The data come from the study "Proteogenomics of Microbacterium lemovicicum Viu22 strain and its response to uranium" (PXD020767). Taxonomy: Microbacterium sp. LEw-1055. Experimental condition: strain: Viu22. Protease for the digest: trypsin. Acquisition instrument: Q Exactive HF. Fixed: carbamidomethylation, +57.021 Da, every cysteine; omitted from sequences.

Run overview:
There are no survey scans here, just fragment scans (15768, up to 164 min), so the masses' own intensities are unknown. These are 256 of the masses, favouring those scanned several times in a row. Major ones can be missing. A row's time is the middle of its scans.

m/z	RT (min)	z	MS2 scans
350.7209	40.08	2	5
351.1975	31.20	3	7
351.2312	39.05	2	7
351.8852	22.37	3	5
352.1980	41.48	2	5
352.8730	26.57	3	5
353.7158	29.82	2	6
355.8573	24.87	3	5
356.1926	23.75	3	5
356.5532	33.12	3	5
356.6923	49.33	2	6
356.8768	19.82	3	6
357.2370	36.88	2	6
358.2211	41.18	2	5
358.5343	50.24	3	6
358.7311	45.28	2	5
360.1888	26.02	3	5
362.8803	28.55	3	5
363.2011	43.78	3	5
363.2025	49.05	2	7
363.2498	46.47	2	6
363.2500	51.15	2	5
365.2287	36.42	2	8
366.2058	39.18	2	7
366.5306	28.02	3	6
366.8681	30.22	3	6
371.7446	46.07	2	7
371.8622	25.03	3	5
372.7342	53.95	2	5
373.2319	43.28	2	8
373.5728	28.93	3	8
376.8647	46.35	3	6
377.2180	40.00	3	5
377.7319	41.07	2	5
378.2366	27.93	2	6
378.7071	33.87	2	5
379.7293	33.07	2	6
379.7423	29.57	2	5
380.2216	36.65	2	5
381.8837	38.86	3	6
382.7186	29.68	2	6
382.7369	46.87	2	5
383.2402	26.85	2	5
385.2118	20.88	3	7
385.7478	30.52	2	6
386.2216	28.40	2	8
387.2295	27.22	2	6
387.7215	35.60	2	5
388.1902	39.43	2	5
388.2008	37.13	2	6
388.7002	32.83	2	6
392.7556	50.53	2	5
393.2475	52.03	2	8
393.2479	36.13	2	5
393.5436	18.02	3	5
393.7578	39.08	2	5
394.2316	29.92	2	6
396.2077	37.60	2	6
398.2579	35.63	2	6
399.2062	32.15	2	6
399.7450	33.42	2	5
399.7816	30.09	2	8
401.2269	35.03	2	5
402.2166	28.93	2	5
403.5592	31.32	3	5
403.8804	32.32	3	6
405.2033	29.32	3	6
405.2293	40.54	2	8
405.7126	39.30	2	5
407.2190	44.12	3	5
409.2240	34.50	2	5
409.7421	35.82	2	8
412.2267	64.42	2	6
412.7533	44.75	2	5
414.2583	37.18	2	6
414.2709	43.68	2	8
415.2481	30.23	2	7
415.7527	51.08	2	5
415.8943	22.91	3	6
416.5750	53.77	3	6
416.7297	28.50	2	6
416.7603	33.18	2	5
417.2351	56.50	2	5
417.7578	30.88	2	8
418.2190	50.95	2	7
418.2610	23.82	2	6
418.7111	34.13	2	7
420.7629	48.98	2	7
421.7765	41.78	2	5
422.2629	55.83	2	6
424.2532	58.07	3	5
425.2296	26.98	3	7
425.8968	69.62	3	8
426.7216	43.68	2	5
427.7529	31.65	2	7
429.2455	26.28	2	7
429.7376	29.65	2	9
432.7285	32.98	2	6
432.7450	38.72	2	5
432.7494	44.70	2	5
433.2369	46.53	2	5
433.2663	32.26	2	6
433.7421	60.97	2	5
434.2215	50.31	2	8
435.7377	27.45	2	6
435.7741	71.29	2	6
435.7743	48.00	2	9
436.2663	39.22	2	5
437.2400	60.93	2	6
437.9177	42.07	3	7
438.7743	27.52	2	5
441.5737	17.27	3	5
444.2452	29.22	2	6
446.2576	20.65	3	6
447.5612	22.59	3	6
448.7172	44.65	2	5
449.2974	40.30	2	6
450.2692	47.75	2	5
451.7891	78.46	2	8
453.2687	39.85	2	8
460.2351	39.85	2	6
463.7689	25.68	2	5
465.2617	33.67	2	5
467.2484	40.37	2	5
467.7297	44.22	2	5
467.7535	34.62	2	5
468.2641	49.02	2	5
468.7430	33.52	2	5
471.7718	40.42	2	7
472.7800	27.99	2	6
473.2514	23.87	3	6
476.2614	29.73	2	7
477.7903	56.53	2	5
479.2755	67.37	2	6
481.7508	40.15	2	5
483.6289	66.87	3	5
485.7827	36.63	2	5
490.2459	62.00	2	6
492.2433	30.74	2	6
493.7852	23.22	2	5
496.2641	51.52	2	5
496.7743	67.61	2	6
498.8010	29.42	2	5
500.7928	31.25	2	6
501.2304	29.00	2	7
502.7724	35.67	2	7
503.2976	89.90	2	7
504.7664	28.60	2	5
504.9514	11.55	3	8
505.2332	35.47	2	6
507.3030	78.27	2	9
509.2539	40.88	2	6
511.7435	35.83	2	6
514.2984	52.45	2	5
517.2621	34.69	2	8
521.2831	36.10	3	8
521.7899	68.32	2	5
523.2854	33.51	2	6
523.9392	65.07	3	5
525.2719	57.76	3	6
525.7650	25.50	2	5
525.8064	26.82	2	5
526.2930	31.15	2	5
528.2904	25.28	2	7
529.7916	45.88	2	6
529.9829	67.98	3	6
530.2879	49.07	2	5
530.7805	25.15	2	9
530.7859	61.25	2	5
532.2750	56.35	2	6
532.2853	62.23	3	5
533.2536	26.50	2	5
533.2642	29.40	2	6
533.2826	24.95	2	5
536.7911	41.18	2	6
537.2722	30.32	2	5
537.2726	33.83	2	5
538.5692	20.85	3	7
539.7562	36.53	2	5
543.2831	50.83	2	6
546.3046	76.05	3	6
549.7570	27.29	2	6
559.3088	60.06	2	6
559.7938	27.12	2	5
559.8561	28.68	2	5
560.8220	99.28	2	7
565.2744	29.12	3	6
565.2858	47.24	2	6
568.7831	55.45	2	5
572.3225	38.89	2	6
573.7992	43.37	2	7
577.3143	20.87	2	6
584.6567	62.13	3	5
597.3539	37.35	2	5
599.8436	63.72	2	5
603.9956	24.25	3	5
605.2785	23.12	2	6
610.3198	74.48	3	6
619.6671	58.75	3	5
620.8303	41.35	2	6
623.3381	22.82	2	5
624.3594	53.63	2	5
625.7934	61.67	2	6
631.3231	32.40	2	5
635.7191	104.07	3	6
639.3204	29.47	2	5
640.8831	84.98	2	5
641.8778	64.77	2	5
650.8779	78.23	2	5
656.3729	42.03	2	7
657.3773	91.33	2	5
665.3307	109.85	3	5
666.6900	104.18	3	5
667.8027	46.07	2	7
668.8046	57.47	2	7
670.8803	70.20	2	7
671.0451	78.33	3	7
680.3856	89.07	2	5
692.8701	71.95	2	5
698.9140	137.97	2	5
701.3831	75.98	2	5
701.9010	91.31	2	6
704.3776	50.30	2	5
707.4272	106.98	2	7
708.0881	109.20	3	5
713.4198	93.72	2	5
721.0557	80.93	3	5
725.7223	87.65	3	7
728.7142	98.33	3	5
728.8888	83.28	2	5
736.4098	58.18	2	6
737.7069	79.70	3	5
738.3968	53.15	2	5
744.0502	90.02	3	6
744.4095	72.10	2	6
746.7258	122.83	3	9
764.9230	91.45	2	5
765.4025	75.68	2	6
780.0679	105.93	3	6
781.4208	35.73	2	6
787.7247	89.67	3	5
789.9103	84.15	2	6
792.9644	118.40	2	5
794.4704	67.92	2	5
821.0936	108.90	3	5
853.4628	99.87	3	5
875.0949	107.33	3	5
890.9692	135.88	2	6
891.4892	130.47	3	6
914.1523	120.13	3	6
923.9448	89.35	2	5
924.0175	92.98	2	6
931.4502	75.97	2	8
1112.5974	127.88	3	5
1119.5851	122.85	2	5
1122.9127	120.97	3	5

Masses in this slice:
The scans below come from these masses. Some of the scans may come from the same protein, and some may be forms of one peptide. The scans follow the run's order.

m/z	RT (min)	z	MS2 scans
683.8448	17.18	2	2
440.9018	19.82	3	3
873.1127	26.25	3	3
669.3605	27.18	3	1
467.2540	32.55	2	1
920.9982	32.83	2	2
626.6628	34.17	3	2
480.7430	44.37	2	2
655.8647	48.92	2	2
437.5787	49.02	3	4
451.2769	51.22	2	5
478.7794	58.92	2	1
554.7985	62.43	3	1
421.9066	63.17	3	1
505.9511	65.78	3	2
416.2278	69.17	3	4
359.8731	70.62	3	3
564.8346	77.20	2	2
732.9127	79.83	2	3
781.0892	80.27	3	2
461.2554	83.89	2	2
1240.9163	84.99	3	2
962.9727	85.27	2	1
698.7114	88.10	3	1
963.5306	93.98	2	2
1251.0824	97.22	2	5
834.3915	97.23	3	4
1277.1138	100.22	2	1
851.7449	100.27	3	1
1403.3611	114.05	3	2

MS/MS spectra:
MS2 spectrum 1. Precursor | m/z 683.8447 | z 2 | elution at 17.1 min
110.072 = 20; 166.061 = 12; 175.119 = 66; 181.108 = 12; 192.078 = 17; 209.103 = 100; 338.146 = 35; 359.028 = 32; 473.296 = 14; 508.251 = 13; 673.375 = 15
Marked peaks: imm H (110.072) | y1 (175.119) | a2 (181.108) | b2 (209.103) | b3 (338.146) | y4 (473.296) | b5 (508.251) | y6 (673.375)
Candidates, best first: {"AHEGLADAEAARR": "confident, 99%"}

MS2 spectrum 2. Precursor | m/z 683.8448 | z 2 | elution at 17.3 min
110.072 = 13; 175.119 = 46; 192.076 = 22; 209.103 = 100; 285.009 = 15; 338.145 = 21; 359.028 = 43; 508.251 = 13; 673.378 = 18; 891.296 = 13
Same precursor as scan 1 and at about the same time. Recurring here: scan 1's b2, b3, b5, y1 and y6.
Marked peaks: imm H (110.072) | y1 (175.119) | b2 (209.103) | b3 (338.145) | b5 (508.251) | y6 (673.378)
Candidates, best first: {"AHEGLADAEAARR": "probable, 90%"}

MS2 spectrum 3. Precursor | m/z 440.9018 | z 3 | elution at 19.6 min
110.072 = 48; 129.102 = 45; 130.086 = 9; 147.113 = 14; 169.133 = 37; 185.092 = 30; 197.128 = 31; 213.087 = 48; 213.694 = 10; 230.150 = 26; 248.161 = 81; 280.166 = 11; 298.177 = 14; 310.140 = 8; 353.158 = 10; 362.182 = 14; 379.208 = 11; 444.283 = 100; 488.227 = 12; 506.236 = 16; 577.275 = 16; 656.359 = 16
Marked peaks: imm H (110.072) | y1-H2O (129.102) | y1-NH3 (130.086) | y1 (147.113) | internal PV-CO (169.133) | internal PD-CO (185.092) | internal PV (197.128) | internal PD (213.087) | y2-H2O (230.150) | y2 (248.161) | internal PVT-H2O (280.166) | internal PVT (298.177) | internal PDP (310.140) | internal HSGA (353.158) | b3-NH3 (362.182) | b3 (379.208) | y4 (444.283) | b5-NH3 (506.236) | b6-NH3 (577.275) | y6 (656.359)
Candidates, best first: {"QIHSGAAPDPVTK": "probable, 90%"}

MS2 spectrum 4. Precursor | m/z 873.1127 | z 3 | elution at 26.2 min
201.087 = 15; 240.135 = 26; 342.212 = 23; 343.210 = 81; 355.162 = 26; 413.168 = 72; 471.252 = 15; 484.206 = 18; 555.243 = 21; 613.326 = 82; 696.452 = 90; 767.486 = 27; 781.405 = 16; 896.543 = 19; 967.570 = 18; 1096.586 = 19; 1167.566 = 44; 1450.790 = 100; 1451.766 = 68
Marked peaks: internal AE (201.087) | internal AAP (240.135) | b4 (342.212) | y3 (343.210) | internal DAAP (355.162) | internal PAED (413.168) | b5 (471.252) | internal PAEDA (484.206) | internal PAEDAA (555.243) | b7 (613.326) | y6 (696.452) | y7 (767.486) | b9 (781.405) | y8 (896.543) | y9 (967.570) | b13 (1167.566) | y14 (1450.790)
Candidates, best first: {"KAAAEAAPAEDAAPAADEAEAPKKPAR": "probable, 90%"}

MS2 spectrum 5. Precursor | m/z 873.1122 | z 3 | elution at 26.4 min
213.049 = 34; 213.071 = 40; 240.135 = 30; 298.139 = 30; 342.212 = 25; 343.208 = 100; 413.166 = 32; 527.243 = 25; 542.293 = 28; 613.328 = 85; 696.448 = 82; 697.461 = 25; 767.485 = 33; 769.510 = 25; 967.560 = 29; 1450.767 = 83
The same precursor as scan 4 and at about the same time. Shared peaks include scan 4's b4, b7, y3, y6, y7, y9 and y14.
Marked peaks: internal AAP (240.135) | internal PAE (298.139) | b4 (342.212) | y3 (343.208) | internal PAED (413.166) | b6 (542.293) | b7 (613.328) | y6 (696.448) | y7 (767.485) | y9 (967.560) | y14 (1450.767)
Candidates, best first: {"KAAAEAAPAEDAAPAADEAEAPKKPAR": "probable, 90%"}

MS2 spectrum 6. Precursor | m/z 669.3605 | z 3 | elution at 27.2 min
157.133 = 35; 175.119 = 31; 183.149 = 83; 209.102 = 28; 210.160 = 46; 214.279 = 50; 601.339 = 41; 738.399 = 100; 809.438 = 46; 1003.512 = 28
Marked peaks: y1 (175.119) | internal HA (209.102) | b2-H2O (210.160) | y5 (601.339) | y6 (738.399) | y7 (809.438) | y9 (1003.512)
Candidates, best first: {"KVAIVGYGSQGHAHAQNLR": "probable, 90%"}

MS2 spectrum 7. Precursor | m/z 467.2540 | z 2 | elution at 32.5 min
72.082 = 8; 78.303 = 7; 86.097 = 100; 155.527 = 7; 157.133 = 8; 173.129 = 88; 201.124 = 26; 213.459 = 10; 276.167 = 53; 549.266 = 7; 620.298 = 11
Marked peaks: imm L/I (86.097) | a2 (173.129) | b2 (201.124) | y2 (276.167) | y5 (549.266) | y6 (620.298)
Candidates, best first: {"SLIATGDTR": "confident, 99%"}

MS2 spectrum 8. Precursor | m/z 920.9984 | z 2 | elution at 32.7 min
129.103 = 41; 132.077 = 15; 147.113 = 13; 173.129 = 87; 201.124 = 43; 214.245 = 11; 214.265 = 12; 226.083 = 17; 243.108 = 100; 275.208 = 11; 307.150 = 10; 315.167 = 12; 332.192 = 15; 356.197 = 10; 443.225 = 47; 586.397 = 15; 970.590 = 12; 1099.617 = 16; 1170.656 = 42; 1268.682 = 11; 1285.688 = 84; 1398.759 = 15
Marked peaks: y1-H2O (129.103) | y1 (147.113) | a2 (173.129) | b2 (201.124) | internal NQ (243.108) | y2 (275.208) | b3 (315.167) | b4 (443.225) | y5 (586.397) | y8 (970.590) | y9 (1099.617) | y10 (1170.656) | y11-NH3 (1268.682) | y11 (1285.688) | y12 (1398.759)
Candidates, best first: {"SLNQIDAENNRPTLKK": "confident, 99%"}

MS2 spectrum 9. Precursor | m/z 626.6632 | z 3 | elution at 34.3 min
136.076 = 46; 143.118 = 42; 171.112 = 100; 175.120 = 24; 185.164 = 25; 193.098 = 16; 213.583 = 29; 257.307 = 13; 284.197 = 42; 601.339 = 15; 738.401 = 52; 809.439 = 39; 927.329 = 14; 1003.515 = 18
Against scan 6, the neutral mass is about 128.09 Da lighter. Shared peaks include scan 6's y1, y5, y6, y7 and y9.
Marked peaks: imm Y (136.076) | a2 (143.118) | b2 (171.112) | y1 (175.120) | b3 (284.197) | y5 (601.339) | y6 (738.401) | y7 (809.439) | y9 (1003.515)
Candidates, best first: {"VAIVGYGSQGHAHAQNLR": "probable, 90%"}

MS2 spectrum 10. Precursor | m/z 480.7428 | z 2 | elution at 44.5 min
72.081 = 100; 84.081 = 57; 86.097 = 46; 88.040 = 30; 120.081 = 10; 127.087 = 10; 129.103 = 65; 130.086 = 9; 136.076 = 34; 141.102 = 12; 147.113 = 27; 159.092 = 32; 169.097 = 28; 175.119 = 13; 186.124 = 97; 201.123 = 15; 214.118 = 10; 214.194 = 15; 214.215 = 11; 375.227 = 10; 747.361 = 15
Marked peaks: imm V (72.081) | imm K-NH3 (84.081) | y1-H2O (129.103) | y1-NH3 (130.086) | y1 (147.113) | imm W (159.092) | a2 (186.124) | b2 (214.118) | y3 (375.227) | y6 (747.361)
Candidates, best first: {"NVEGWVEK": "probable, 90%"}

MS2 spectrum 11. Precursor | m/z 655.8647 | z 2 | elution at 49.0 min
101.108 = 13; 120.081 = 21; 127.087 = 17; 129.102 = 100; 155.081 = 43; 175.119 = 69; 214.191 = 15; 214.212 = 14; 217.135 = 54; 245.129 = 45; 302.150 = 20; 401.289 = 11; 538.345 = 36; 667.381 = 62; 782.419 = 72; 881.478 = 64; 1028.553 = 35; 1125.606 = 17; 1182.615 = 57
Marked peaks: a1 (101.108) | imm F (120.081) | internal GP-CO (127.087) | internal GP (155.081) | y1 (175.119) | internal PF-CO (217.135) | internal PF (245.129) | internal GPF (302.150) | y3 (401.289) | y4 (538.345) | y5 (667.381) | y6 (782.419) | y7 (881.478) | y8 (1028.553) | y9 (1125.606) | y10 (1182.615)
Candidates, best first: {"KGPFVDEHLLR": "confident, 99%"}

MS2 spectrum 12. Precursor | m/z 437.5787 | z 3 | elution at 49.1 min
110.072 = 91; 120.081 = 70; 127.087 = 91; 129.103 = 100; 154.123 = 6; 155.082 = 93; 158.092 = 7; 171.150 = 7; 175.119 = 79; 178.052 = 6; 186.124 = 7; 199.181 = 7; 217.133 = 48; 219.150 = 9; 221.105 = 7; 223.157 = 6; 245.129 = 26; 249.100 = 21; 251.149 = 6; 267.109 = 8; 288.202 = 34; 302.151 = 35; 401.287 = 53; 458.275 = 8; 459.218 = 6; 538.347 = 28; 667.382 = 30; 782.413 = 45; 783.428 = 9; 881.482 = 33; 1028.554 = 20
The same neutral mass as scan 11, in a different charge state and at about the same time. Recurring here: that scan's y1, y3, y4, y5, y6, y7 and y8.
Marked peaks: imm H (110.072) | imm F (120.081) | internal GP-CO (127.087) | internal GP (155.082) | y1-NH3 (158.092) | y1 (175.119) | b2 (186.124) | internal PF-CO (217.133) | internal HL-CO (223.157) | internal PF (245.129) | internal EH-H2O (249.100) | internal HL (251.149) | internal EH (267.109) | y2 (288.202) | internal GPF (302.151) | y3 (401.287) | y4 (538.347) | y5 (667.382) | y6 (782.413) | y7 (881.482) | y8 (1028.554)
Candidates, best first: {"KGPFVDEHLLR": "confident, 99%"}

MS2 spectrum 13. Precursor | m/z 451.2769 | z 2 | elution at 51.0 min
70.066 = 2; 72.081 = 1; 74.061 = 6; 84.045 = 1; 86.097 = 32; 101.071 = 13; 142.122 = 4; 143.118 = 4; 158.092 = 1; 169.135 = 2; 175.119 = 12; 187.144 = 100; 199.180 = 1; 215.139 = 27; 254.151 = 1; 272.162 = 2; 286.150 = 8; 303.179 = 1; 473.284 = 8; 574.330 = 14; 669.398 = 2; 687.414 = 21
Marked peaks: a1 (74.061) | imm Q-NH3 (84.045) | imm L/I (86.097) | imm Q (101.071) | y1-NH3 (158.092) | y1 (175.119) | a2 (187.144) | b2 (215.139) | internal LTG-H2O (254.151) | internal LTG (272.162) | y2-NH3 (286.150) | y2 (303.179) | y4 (473.284) | y5 (574.330) | y6-H2O (669.398) | y6 (687.414)
Candidates, best first: {"TLLTGIQR": "confident, 99%"}

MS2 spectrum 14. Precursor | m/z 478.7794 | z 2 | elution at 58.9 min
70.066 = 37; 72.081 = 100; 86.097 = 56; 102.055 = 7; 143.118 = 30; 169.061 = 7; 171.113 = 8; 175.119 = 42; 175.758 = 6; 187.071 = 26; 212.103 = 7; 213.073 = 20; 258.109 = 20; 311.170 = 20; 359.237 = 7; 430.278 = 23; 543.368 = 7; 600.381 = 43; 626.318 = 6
Marked peaks: imm V (72.081) | imm L/I (86.097) | a1 (102.055) | internal AV-CO (143.118) | b2-H2O (169.061) | internal AV (171.113) | y1 (175.119) | b2 (187.071) | b3 (258.109) | y3 (359.237) | y4 (430.278) | y5 (543.368) | y6 (600.381)
Candidates, best first: {"EGAVGLAALR": "confident, 99%"}

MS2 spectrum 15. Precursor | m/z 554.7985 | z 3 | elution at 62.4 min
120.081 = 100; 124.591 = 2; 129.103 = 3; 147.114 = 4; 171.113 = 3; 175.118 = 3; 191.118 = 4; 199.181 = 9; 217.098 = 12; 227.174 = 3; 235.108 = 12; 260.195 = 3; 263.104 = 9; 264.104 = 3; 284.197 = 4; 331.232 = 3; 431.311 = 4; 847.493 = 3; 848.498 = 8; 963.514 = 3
Marked peaks: none made
Candidates, best first: unassigned

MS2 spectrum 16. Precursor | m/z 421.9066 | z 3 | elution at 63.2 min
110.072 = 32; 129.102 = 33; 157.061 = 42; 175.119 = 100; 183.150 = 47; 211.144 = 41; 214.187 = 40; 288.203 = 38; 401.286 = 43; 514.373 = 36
Marked peaks: imm H (110.072) | y1 (175.119) | internal PI-CO (183.150) | internal PI (211.144) | y2 (288.203) | y3 (401.286) | y4 (514.373)
Candidates, best first: {"THDLDAPILIR": "likely, 80%"}

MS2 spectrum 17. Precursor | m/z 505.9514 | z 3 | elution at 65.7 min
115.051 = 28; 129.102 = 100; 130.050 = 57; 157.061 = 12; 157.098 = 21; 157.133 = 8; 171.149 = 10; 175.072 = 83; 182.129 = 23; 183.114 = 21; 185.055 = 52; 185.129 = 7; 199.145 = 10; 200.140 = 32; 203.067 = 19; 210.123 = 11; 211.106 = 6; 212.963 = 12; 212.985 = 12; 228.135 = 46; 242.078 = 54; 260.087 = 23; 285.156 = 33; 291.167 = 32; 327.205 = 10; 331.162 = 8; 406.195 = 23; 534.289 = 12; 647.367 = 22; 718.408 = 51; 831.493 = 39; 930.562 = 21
Marked peaks: y1-H2O (129.102) | internal GV (157.098) | internal IA-CO (157.133) | internal VV-CO (171.149) | a2 (175.072) | b2-H2O (185.055) | internal IA (185.129) | internal VV (199.145) | internal VQ-CO (200.140) | b2 (203.067) | internal VQ (228.135) | b3-H2O (242.078) | b3 (260.087) | internal GVQ (285.156) | y3 (291.167) | internal VQV (327.205) | y4 (406.195) | y5 (534.289) | y6 (647.367) | y7 (718.408) | y8 (831.493) | y9 (930.562)
Candidates, best first: {"DSGVQVVIALKDGSK": "confident, 99%"}

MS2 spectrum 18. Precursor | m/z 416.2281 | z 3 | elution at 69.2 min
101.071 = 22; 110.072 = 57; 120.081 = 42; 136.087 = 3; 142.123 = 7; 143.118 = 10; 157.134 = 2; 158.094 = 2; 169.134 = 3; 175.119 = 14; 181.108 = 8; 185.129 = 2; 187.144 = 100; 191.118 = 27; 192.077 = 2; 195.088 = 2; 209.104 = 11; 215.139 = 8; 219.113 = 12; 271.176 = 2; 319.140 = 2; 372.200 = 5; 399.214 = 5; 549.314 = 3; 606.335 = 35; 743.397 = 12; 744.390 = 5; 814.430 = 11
Marked peaks: imm H (110.072) | imm F (120.081) | internal LA-CO (157.134) | y1-NH3 (158.094) | y1 (175.119) | internal AH-CO (181.108) | internal LA (185.129) | a2 (187.144) | internal AF-CO (191.118) | internal HG (195.088) | internal AH (209.104) | b2 (215.139) | internal AF (219.113) | y2-NH3 (271.176) | internal GFN (319.140) | y6++ (372.200) | y4 (549.314) | y5 (606.335) | y6 (743.397) | y7 (814.430)
Candidates, best first: {"TLAFAHGFNIR": "confident, 99%"}

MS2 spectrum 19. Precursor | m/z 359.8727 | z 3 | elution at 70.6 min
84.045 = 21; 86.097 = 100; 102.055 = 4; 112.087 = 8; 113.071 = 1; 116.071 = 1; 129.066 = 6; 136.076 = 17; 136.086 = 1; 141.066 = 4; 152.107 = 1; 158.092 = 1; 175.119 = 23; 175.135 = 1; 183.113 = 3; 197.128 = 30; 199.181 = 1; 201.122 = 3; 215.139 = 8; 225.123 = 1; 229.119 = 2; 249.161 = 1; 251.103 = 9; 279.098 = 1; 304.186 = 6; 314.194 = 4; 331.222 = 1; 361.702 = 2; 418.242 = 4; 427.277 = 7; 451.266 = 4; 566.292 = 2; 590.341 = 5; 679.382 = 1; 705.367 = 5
Marked peaks: imm E-H2O (84.045) | imm L/I (86.097) | a1 (102.055) | imm R-NH3 (112.087) | imm Y (136.076) | y1-NH3 (158.092) | y1 (175.119) | internal LD-CO (201.122) | a2 (215.139) | b2-H2O (225.123) | internal LD (229.119) | internal DY-CO (251.103) | internal DY (279.098) | y4++ (304.186) | y2-NH3 (314.194) | y2 (331.222) | y5++ (361.702) | y6++ (418.242) | y3-NH3 (427.277) | y4-NH3 (590.341) | y5-NH3 (705.367)
Candidates, best first: {"ELLDYLRR": "confident, 99%"}

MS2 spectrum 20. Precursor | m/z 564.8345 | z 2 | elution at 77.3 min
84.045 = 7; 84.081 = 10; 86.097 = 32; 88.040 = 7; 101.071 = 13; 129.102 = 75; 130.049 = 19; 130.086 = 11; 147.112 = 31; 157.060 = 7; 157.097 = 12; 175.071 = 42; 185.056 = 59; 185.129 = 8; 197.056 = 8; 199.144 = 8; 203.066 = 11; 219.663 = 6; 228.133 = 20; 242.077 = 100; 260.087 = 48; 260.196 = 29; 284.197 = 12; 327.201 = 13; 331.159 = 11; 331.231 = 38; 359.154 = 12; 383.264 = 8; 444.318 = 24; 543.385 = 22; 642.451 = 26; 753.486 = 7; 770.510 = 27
Against scan 17, this peptide measures about 387.18 Da lighter. The peaks in common include scan 17's b2 and b3. Shifted by that mass: scan 17's y5 to 147.112 (y1 here), y6 to 260.196 (y2 here), y7 to 331.231 (y3 here), y8 to 444.318 (y4 here), y9 to 543.385 (y5 here).
Marked peaks: imm Q-NH3 (84.045) | imm K-NH3 (84.081) | imm L/I (86.097) | a1 (88.040) | imm Q (101.071) | y1-H2O (129.102) | y1-NH3 (130.086) | y1 (147.112) | internal GV (157.097) | a2 (175.071) | b2-H2O (185.056) | internal IA (185.129) | internal VV (199.144) | b2 (203.066) | internal VQ (228.133) | b3-H2O (242.077) | b3 (260.087) | y2 (260.196) | internal VIA (284.197) | internal VQV (327.201) | a4 (331.159) | y3 (331.231) | b4 (359.154) | internal VVIA (383.264) | y4 (444.318) | y5 (543.385) | y6 (642.451) | y7-NH3 (753.486) | y7 (770.510)
Candidates, best first: {"DSGVQVVIALK": "confident, 99%"}

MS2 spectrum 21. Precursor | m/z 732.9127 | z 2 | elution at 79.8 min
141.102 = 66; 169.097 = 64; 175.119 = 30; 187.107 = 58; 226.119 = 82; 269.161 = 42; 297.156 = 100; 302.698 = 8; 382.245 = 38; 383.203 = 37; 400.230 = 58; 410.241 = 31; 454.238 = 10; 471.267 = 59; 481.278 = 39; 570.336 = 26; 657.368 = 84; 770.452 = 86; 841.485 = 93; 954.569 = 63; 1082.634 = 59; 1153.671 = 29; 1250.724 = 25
Marked peaks: internal PA-CO (141.102) | internal PA (169.097) | y1 (175.119) | a2 (187.107) | internal PQ (226.119) | internal APQ (297.156) | y3-NH3 (383.203) | y3 (400.230) | internal PAGAL (410.241) | y4-NH3 (454.238) | y4 (471.267) | internal PAGALA (481.278) | y5 (570.336) | y6 (657.368) | y7 (770.452) | y8 (841.485) | y9 (954.569) | y11 (1082.634) | y12 (1153.671) | y13 (1250.724)
Candidates, best first: {"DVPAGALALSVAPQR": "confident, 99%"}

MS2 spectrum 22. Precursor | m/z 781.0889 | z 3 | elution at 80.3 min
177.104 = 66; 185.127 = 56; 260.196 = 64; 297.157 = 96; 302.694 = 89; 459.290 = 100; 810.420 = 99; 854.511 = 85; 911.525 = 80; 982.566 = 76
Marked peaks: internal AL (185.127) | y2 (260.196) | internal PAQ (297.157) | y4 (459.290) | b9-H2O (810.420) | y8 (854.511) | y9 (911.525) | y10 (982.566)
Candidates, best first: {"QAGKDGAVTIVGFDAGPAQVQALK": "possible, 60%"}

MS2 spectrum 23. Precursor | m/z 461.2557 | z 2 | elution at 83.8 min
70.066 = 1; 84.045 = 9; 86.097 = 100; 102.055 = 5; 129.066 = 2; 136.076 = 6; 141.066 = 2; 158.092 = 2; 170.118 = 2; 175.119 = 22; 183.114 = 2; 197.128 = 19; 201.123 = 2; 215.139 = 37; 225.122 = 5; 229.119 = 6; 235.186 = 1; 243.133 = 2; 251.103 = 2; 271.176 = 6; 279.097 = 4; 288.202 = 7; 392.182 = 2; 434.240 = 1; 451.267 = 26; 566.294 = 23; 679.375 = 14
Marked peaks: imm E-H2O (84.045) | imm L/I (86.097) | a1 (102.055) | imm Y (136.076) | y1-NH3 (158.092) | y1 (175.119) | internal LD-CO (201.123) | a2 (215.139) | b2-H2O (225.122) | internal LD (229.119) | b2 (243.133) | internal DY-CO (251.103) | y2-NH3 (271.176) | internal DY (279.097) | y2 (288.202) | internal LDY (392.182) | y3-NH3 (434.240) | y3 (451.267) | y4 (566.294) | y5 (679.375)
Candidates, best first: {"ELLDYLR": "confident, 99%"}

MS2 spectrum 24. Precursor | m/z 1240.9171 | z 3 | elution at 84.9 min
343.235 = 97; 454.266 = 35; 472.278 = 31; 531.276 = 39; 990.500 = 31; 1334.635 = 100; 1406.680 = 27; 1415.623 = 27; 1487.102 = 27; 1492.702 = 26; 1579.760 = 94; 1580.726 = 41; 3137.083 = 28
Marked peaks: y3 (343.235) | y4-H2O (454.266) | y4 (472.278) | y10 (990.500) | y14 (1334.635) | b14 (1415.623) | y16 (1492.702) | y17 (1579.760)
Candidates, best first: {"EREDQATSGPASDAAVGASDLLSSAGSAESSSASVEPVK": "possible, 60%"}

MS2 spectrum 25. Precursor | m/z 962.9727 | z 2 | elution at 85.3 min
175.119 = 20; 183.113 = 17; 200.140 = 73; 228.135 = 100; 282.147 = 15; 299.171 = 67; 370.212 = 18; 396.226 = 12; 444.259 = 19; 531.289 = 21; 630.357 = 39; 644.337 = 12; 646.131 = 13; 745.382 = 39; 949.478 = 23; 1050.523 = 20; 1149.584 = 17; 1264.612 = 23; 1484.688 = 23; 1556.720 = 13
Marked peaks: y1 (175.119) | a2 (200.140) | b2 (228.135) | b3-NH3 (282.147) | b3 (299.171) | b4 (370.212) | y4 (444.259) | y5 (531.289) | y6 (630.357) | y7 (745.382) | y9 (949.478) | y10 (1050.523) | y11 (1149.584) | y12 (1264.612) | y14 (1484.688)
Candidates, best first: {"NLAAAGYDVTGFDVSPTAR": "confident, 99%"}

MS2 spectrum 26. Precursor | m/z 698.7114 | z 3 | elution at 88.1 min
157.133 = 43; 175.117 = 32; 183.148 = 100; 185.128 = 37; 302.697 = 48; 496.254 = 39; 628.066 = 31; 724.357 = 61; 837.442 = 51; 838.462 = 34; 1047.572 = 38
Marked peaks: a2 (157.133) | y1 (175.117) | b2 (185.128) | y4 (496.254) | y6 (724.357) | y7 (837.442) | y9 (1047.572)
Candidates, best first: {"LAIYERETAPILEVYSAR": "probable, 90%"}

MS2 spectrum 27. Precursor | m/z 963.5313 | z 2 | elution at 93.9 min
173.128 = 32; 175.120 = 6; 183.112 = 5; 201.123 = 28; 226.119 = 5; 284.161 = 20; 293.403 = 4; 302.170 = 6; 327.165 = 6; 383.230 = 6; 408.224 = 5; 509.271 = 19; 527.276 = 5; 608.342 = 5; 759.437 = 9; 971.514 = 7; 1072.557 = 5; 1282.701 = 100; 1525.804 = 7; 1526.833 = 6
Marked peaks: a2 (173.128) | y1 (175.120) | b2-H2O (183.112) | b2 (201.123) | b3-H2O (284.161) | b3 (302.170) | b4-H2O (383.230) | b6-H2O (527.276) | y7 (759.437) | y9 (971.514) | y10 (1072.557) | y12 (1282.701) | y15 (1525.804)
Candidates, best first: {"TVTVGSVPLTPDEVVSVAR": "probable, 90%"}

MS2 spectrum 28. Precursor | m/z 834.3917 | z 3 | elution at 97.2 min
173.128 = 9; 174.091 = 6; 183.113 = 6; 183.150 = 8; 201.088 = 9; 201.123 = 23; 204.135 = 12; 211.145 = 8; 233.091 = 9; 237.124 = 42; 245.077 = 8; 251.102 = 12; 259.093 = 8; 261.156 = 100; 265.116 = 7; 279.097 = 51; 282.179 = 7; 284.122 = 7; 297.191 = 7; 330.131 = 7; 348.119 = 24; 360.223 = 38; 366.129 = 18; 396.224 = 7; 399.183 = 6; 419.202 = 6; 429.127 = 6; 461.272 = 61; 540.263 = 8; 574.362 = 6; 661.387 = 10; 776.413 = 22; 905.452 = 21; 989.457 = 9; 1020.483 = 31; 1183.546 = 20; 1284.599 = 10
Marked peaks: internal VT-CO (173.128) | internal VT-H2O (183.113) | internal PL-CO (183.150) | internal AE (201.088) | internal VT (201.123) | y2 (204.135) | internal PL (211.145) | internal TY-CO (237.124) | internal DE (245.077) | a2 (251.102) | internal EE (259.093) | y3 (261.156) | internal TY (265.116) | b2 (279.097) | internal PLA (282.179) | internal AEE (330.131) | b3-H2O (348.119) | y4 (360.223) | b3 (366.129) | y5 (461.272) | internal PLAEE (540.263) | y7 (661.387) | y8 (776.413) | y9 (905.452) | b10 (989.457) | y10 (1020.483) | y11 (1183.546) | y12 (1284.599)
Candidates, best first: {"YDSVGGPLAEEVTYDEDSITVGGK": "confident, 99%"}

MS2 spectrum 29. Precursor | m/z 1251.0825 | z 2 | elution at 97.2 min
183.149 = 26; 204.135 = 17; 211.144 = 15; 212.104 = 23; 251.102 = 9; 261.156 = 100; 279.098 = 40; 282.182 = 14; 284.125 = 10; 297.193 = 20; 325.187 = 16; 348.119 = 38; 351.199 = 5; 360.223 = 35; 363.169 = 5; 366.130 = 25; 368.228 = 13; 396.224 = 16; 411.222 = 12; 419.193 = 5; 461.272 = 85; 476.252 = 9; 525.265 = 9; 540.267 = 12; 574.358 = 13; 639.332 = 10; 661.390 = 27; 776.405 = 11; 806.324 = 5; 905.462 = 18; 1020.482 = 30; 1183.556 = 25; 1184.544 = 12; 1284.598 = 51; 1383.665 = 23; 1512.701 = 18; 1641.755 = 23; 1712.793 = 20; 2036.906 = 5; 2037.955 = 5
Same neutral mass as scan 28, at another charge and at about the same time. The peaks in common include scan 28's y3, y4, y5, y7, y9, y10, y11 and y12.
Marked peaks: internal PL-CO (183.149) | y2 (204.135) | internal PL (211.144) | internal GGP (212.104) | a2 (251.102) | y3 (261.156) | b2 (279.098) | internal PLA (282.182) | internal GGPL (325.187) | b3-H2O (348.119) | y4 (360.223) | b3 (366.130) | internal PLAE (411.222) | y5 (461.272) | internal PLAEE (540.267) | y6 (574.358) | internal PLAEEV (639.332) | y7 (661.390) | y9 (905.462) | y10 (1020.482) | y11 (1183.556) | y12 (1284.598) | y13 (1383.665) | y14 (1512.701) | y15 (1641.755) | y16 (1712.793)
Candidates, best first: {"YDSVGGPLAEEVTYDEDSITVGGK": "confident, 99%"}

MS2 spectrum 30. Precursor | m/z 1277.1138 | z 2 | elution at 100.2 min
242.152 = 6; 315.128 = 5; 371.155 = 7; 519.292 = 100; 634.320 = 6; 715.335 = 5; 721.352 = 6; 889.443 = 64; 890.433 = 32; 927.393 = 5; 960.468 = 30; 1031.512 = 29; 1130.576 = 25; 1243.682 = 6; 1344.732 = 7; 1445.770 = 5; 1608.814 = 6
Marked peaks: b3 (242.152) | internal DAGA (315.128) | internal PASD (371.155) | y5 (519.292) | y6 (634.320) | y7 (721.352) | y9 (889.443) | b10-H2O (927.393) | y10 (960.468) | y11 (1031.512) | y12 (1130.576) | y13 (1243.682) | y14 (1344.732) | y15 (1445.770) | y16 (1608.814)
Candidates, best first: {"GALEDAGAMEYTTIVAAPASDPAGFK": "probable, 90%"}

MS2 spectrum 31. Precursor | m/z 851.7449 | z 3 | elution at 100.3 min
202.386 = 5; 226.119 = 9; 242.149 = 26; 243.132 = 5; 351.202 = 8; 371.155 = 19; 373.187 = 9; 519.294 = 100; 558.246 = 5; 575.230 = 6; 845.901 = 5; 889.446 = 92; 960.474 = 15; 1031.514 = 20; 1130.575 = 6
The same neutral mass as scan 30, at another charge and at about the same time. The peaks in common include scan 30's b3, y5, y9, y10, y11 and y12.
Marked peaks: internal PAG (226.119) | b3 (242.149) | internal LE (243.132) | y3 (351.202) | internal PASD (371.155) | internal PAGF (373.187) | y5 (519.294) | y9 (889.446) | y10 (960.474) | y11 (1031.514) | y12 (1130.575)
Candidates, best first: {"GALEDAGAMEYTTIVAAPASDPAGFK": "probable, 90%"}

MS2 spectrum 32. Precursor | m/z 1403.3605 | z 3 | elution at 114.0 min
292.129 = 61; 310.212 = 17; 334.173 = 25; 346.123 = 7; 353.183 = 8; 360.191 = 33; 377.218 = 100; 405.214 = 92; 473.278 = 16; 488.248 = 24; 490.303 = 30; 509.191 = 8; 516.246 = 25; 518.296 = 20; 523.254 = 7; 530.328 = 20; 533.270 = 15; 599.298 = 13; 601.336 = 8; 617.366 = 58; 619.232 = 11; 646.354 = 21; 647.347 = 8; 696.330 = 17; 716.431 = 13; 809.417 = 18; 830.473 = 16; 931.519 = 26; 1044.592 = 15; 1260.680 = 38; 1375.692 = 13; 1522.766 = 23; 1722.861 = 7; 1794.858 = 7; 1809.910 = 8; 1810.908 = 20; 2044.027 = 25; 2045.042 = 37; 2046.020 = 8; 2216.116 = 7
Marked peaks: internal QY (292.129) | internal PIV (310.212) | internal GYL (334.173) | internal TED (346.123) | a4 (377.218) | b4 (405.214) | a5 (490.303) | internal YTED (509.191) | b5 (518.296) | y5 (530.328) | internal PIVSSD (599.298) | y6 (617.366) | b6 (646.354) | y7 (716.431) | b7 (809.417) | y8 (830.473) | y9 (931.519) | y10 (1044.592) | y12 (1260.680) | y13 (1375.692) | y14 (1522.766) | y16 (1722.861) | y17 (1809.910) | y19 (2044.027) | y19 M+1 (2045.042)
Candidates, best first: {"LAGYLQYTEDPIVSSDIQGNPHSSIFDSELTNVSGNLVK": "probable, 90%"}

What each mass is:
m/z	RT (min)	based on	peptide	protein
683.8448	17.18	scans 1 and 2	AHEGLADAEAARR	Uncharacterized protein (A0A4Y3QJJ1)
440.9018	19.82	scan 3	QIHSGAAPDPVTK	Bifunctional o-acetylhomoserine/o-acetylserine sulfhydrylase (A0AAJ5SJU6)
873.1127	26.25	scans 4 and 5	KAAAEAAPAEDAAPAADEAEAPKKPAR	-
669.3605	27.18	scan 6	KVAIVGYGSQGHAHAQNLR	ilvC
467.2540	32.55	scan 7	SLIATGDTR	-
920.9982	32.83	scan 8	SLNQIDAENNRPTLKK	-
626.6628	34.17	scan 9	VAIVGYGSQGHAHAQNLR	ilvC
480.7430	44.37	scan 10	NVEGWVEK	glmU
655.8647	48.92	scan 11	KGPFVDEHLLR	rpsS
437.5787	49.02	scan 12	KGPFVDEHLLR	rpsS
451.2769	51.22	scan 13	TLLTGIQR	-
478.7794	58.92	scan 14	EGAVGLAALR	-
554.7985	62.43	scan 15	unknown	-
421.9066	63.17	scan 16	THDLDAPILIR (uncertain)	phzE1, if the peptide is right
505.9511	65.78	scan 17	DSGVQVVIALKDGSK	ilvC
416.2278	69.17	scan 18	TLAFAHGFNIR	ilvC
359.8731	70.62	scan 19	ELLDYLRR	atpA
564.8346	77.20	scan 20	DSGVQVVIALK	ilvC
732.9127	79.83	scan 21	DVPAGALALSVAPQR	glmU
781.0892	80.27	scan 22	QAGKDGAVTIVGFDAGPAQVQALK (uncertain)	-
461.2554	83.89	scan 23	ELLDYLR	atpA
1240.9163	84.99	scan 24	EREDQATSGPASDAAVGASDLLSSAGSAESSSASVEPVK (uncertain)	-
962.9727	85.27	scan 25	NLAAAGYDVTGFDVSPTAR	-
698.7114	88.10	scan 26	LAIYERETAPILEVYSAR	-
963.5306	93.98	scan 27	TVTVGSVPLTPDEVVSVAR	-
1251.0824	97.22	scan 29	YDSVGGPLAEEVTYDEDSITVGGK	-
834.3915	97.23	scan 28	YDSVGGPLAEEVTYDEDSITVGGK	-
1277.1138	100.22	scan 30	GALEDAGAMEYTTIVAAPASDPAGFK	atpA
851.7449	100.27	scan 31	GALEDAGAMEYTTIVAAPASDPAGFK	atpA
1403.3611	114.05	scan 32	LAGYLQYTEDPIVSSDIQGNPHSSIFDSELTNVSGNLVK	-

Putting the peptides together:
- Scans 6, 9, 17, 18 and 20: 5 peptides of Ketol-acid reductoisomerase (NADP(+)) (ilvC, A0A147F7R1, Microbacterium testaceum). These scans cover residues 19-52 and 103-113 of its 341 residues.
- Scans 10 and 21: 2 peptides of Bifunctional protein GlmU (glmU, A0A4Y3QIE7, Microbacterium testaceum). These scans cover residues 436-458 of its 482 residues.
- Scans 19, 23, 30 and 31: 3 peptides of ATP synthase subunit alpha (atpA, A0A147ESU5, Microbacterium testaceum). These scans cover residues 222-247 and 471-478 of its 543 residues.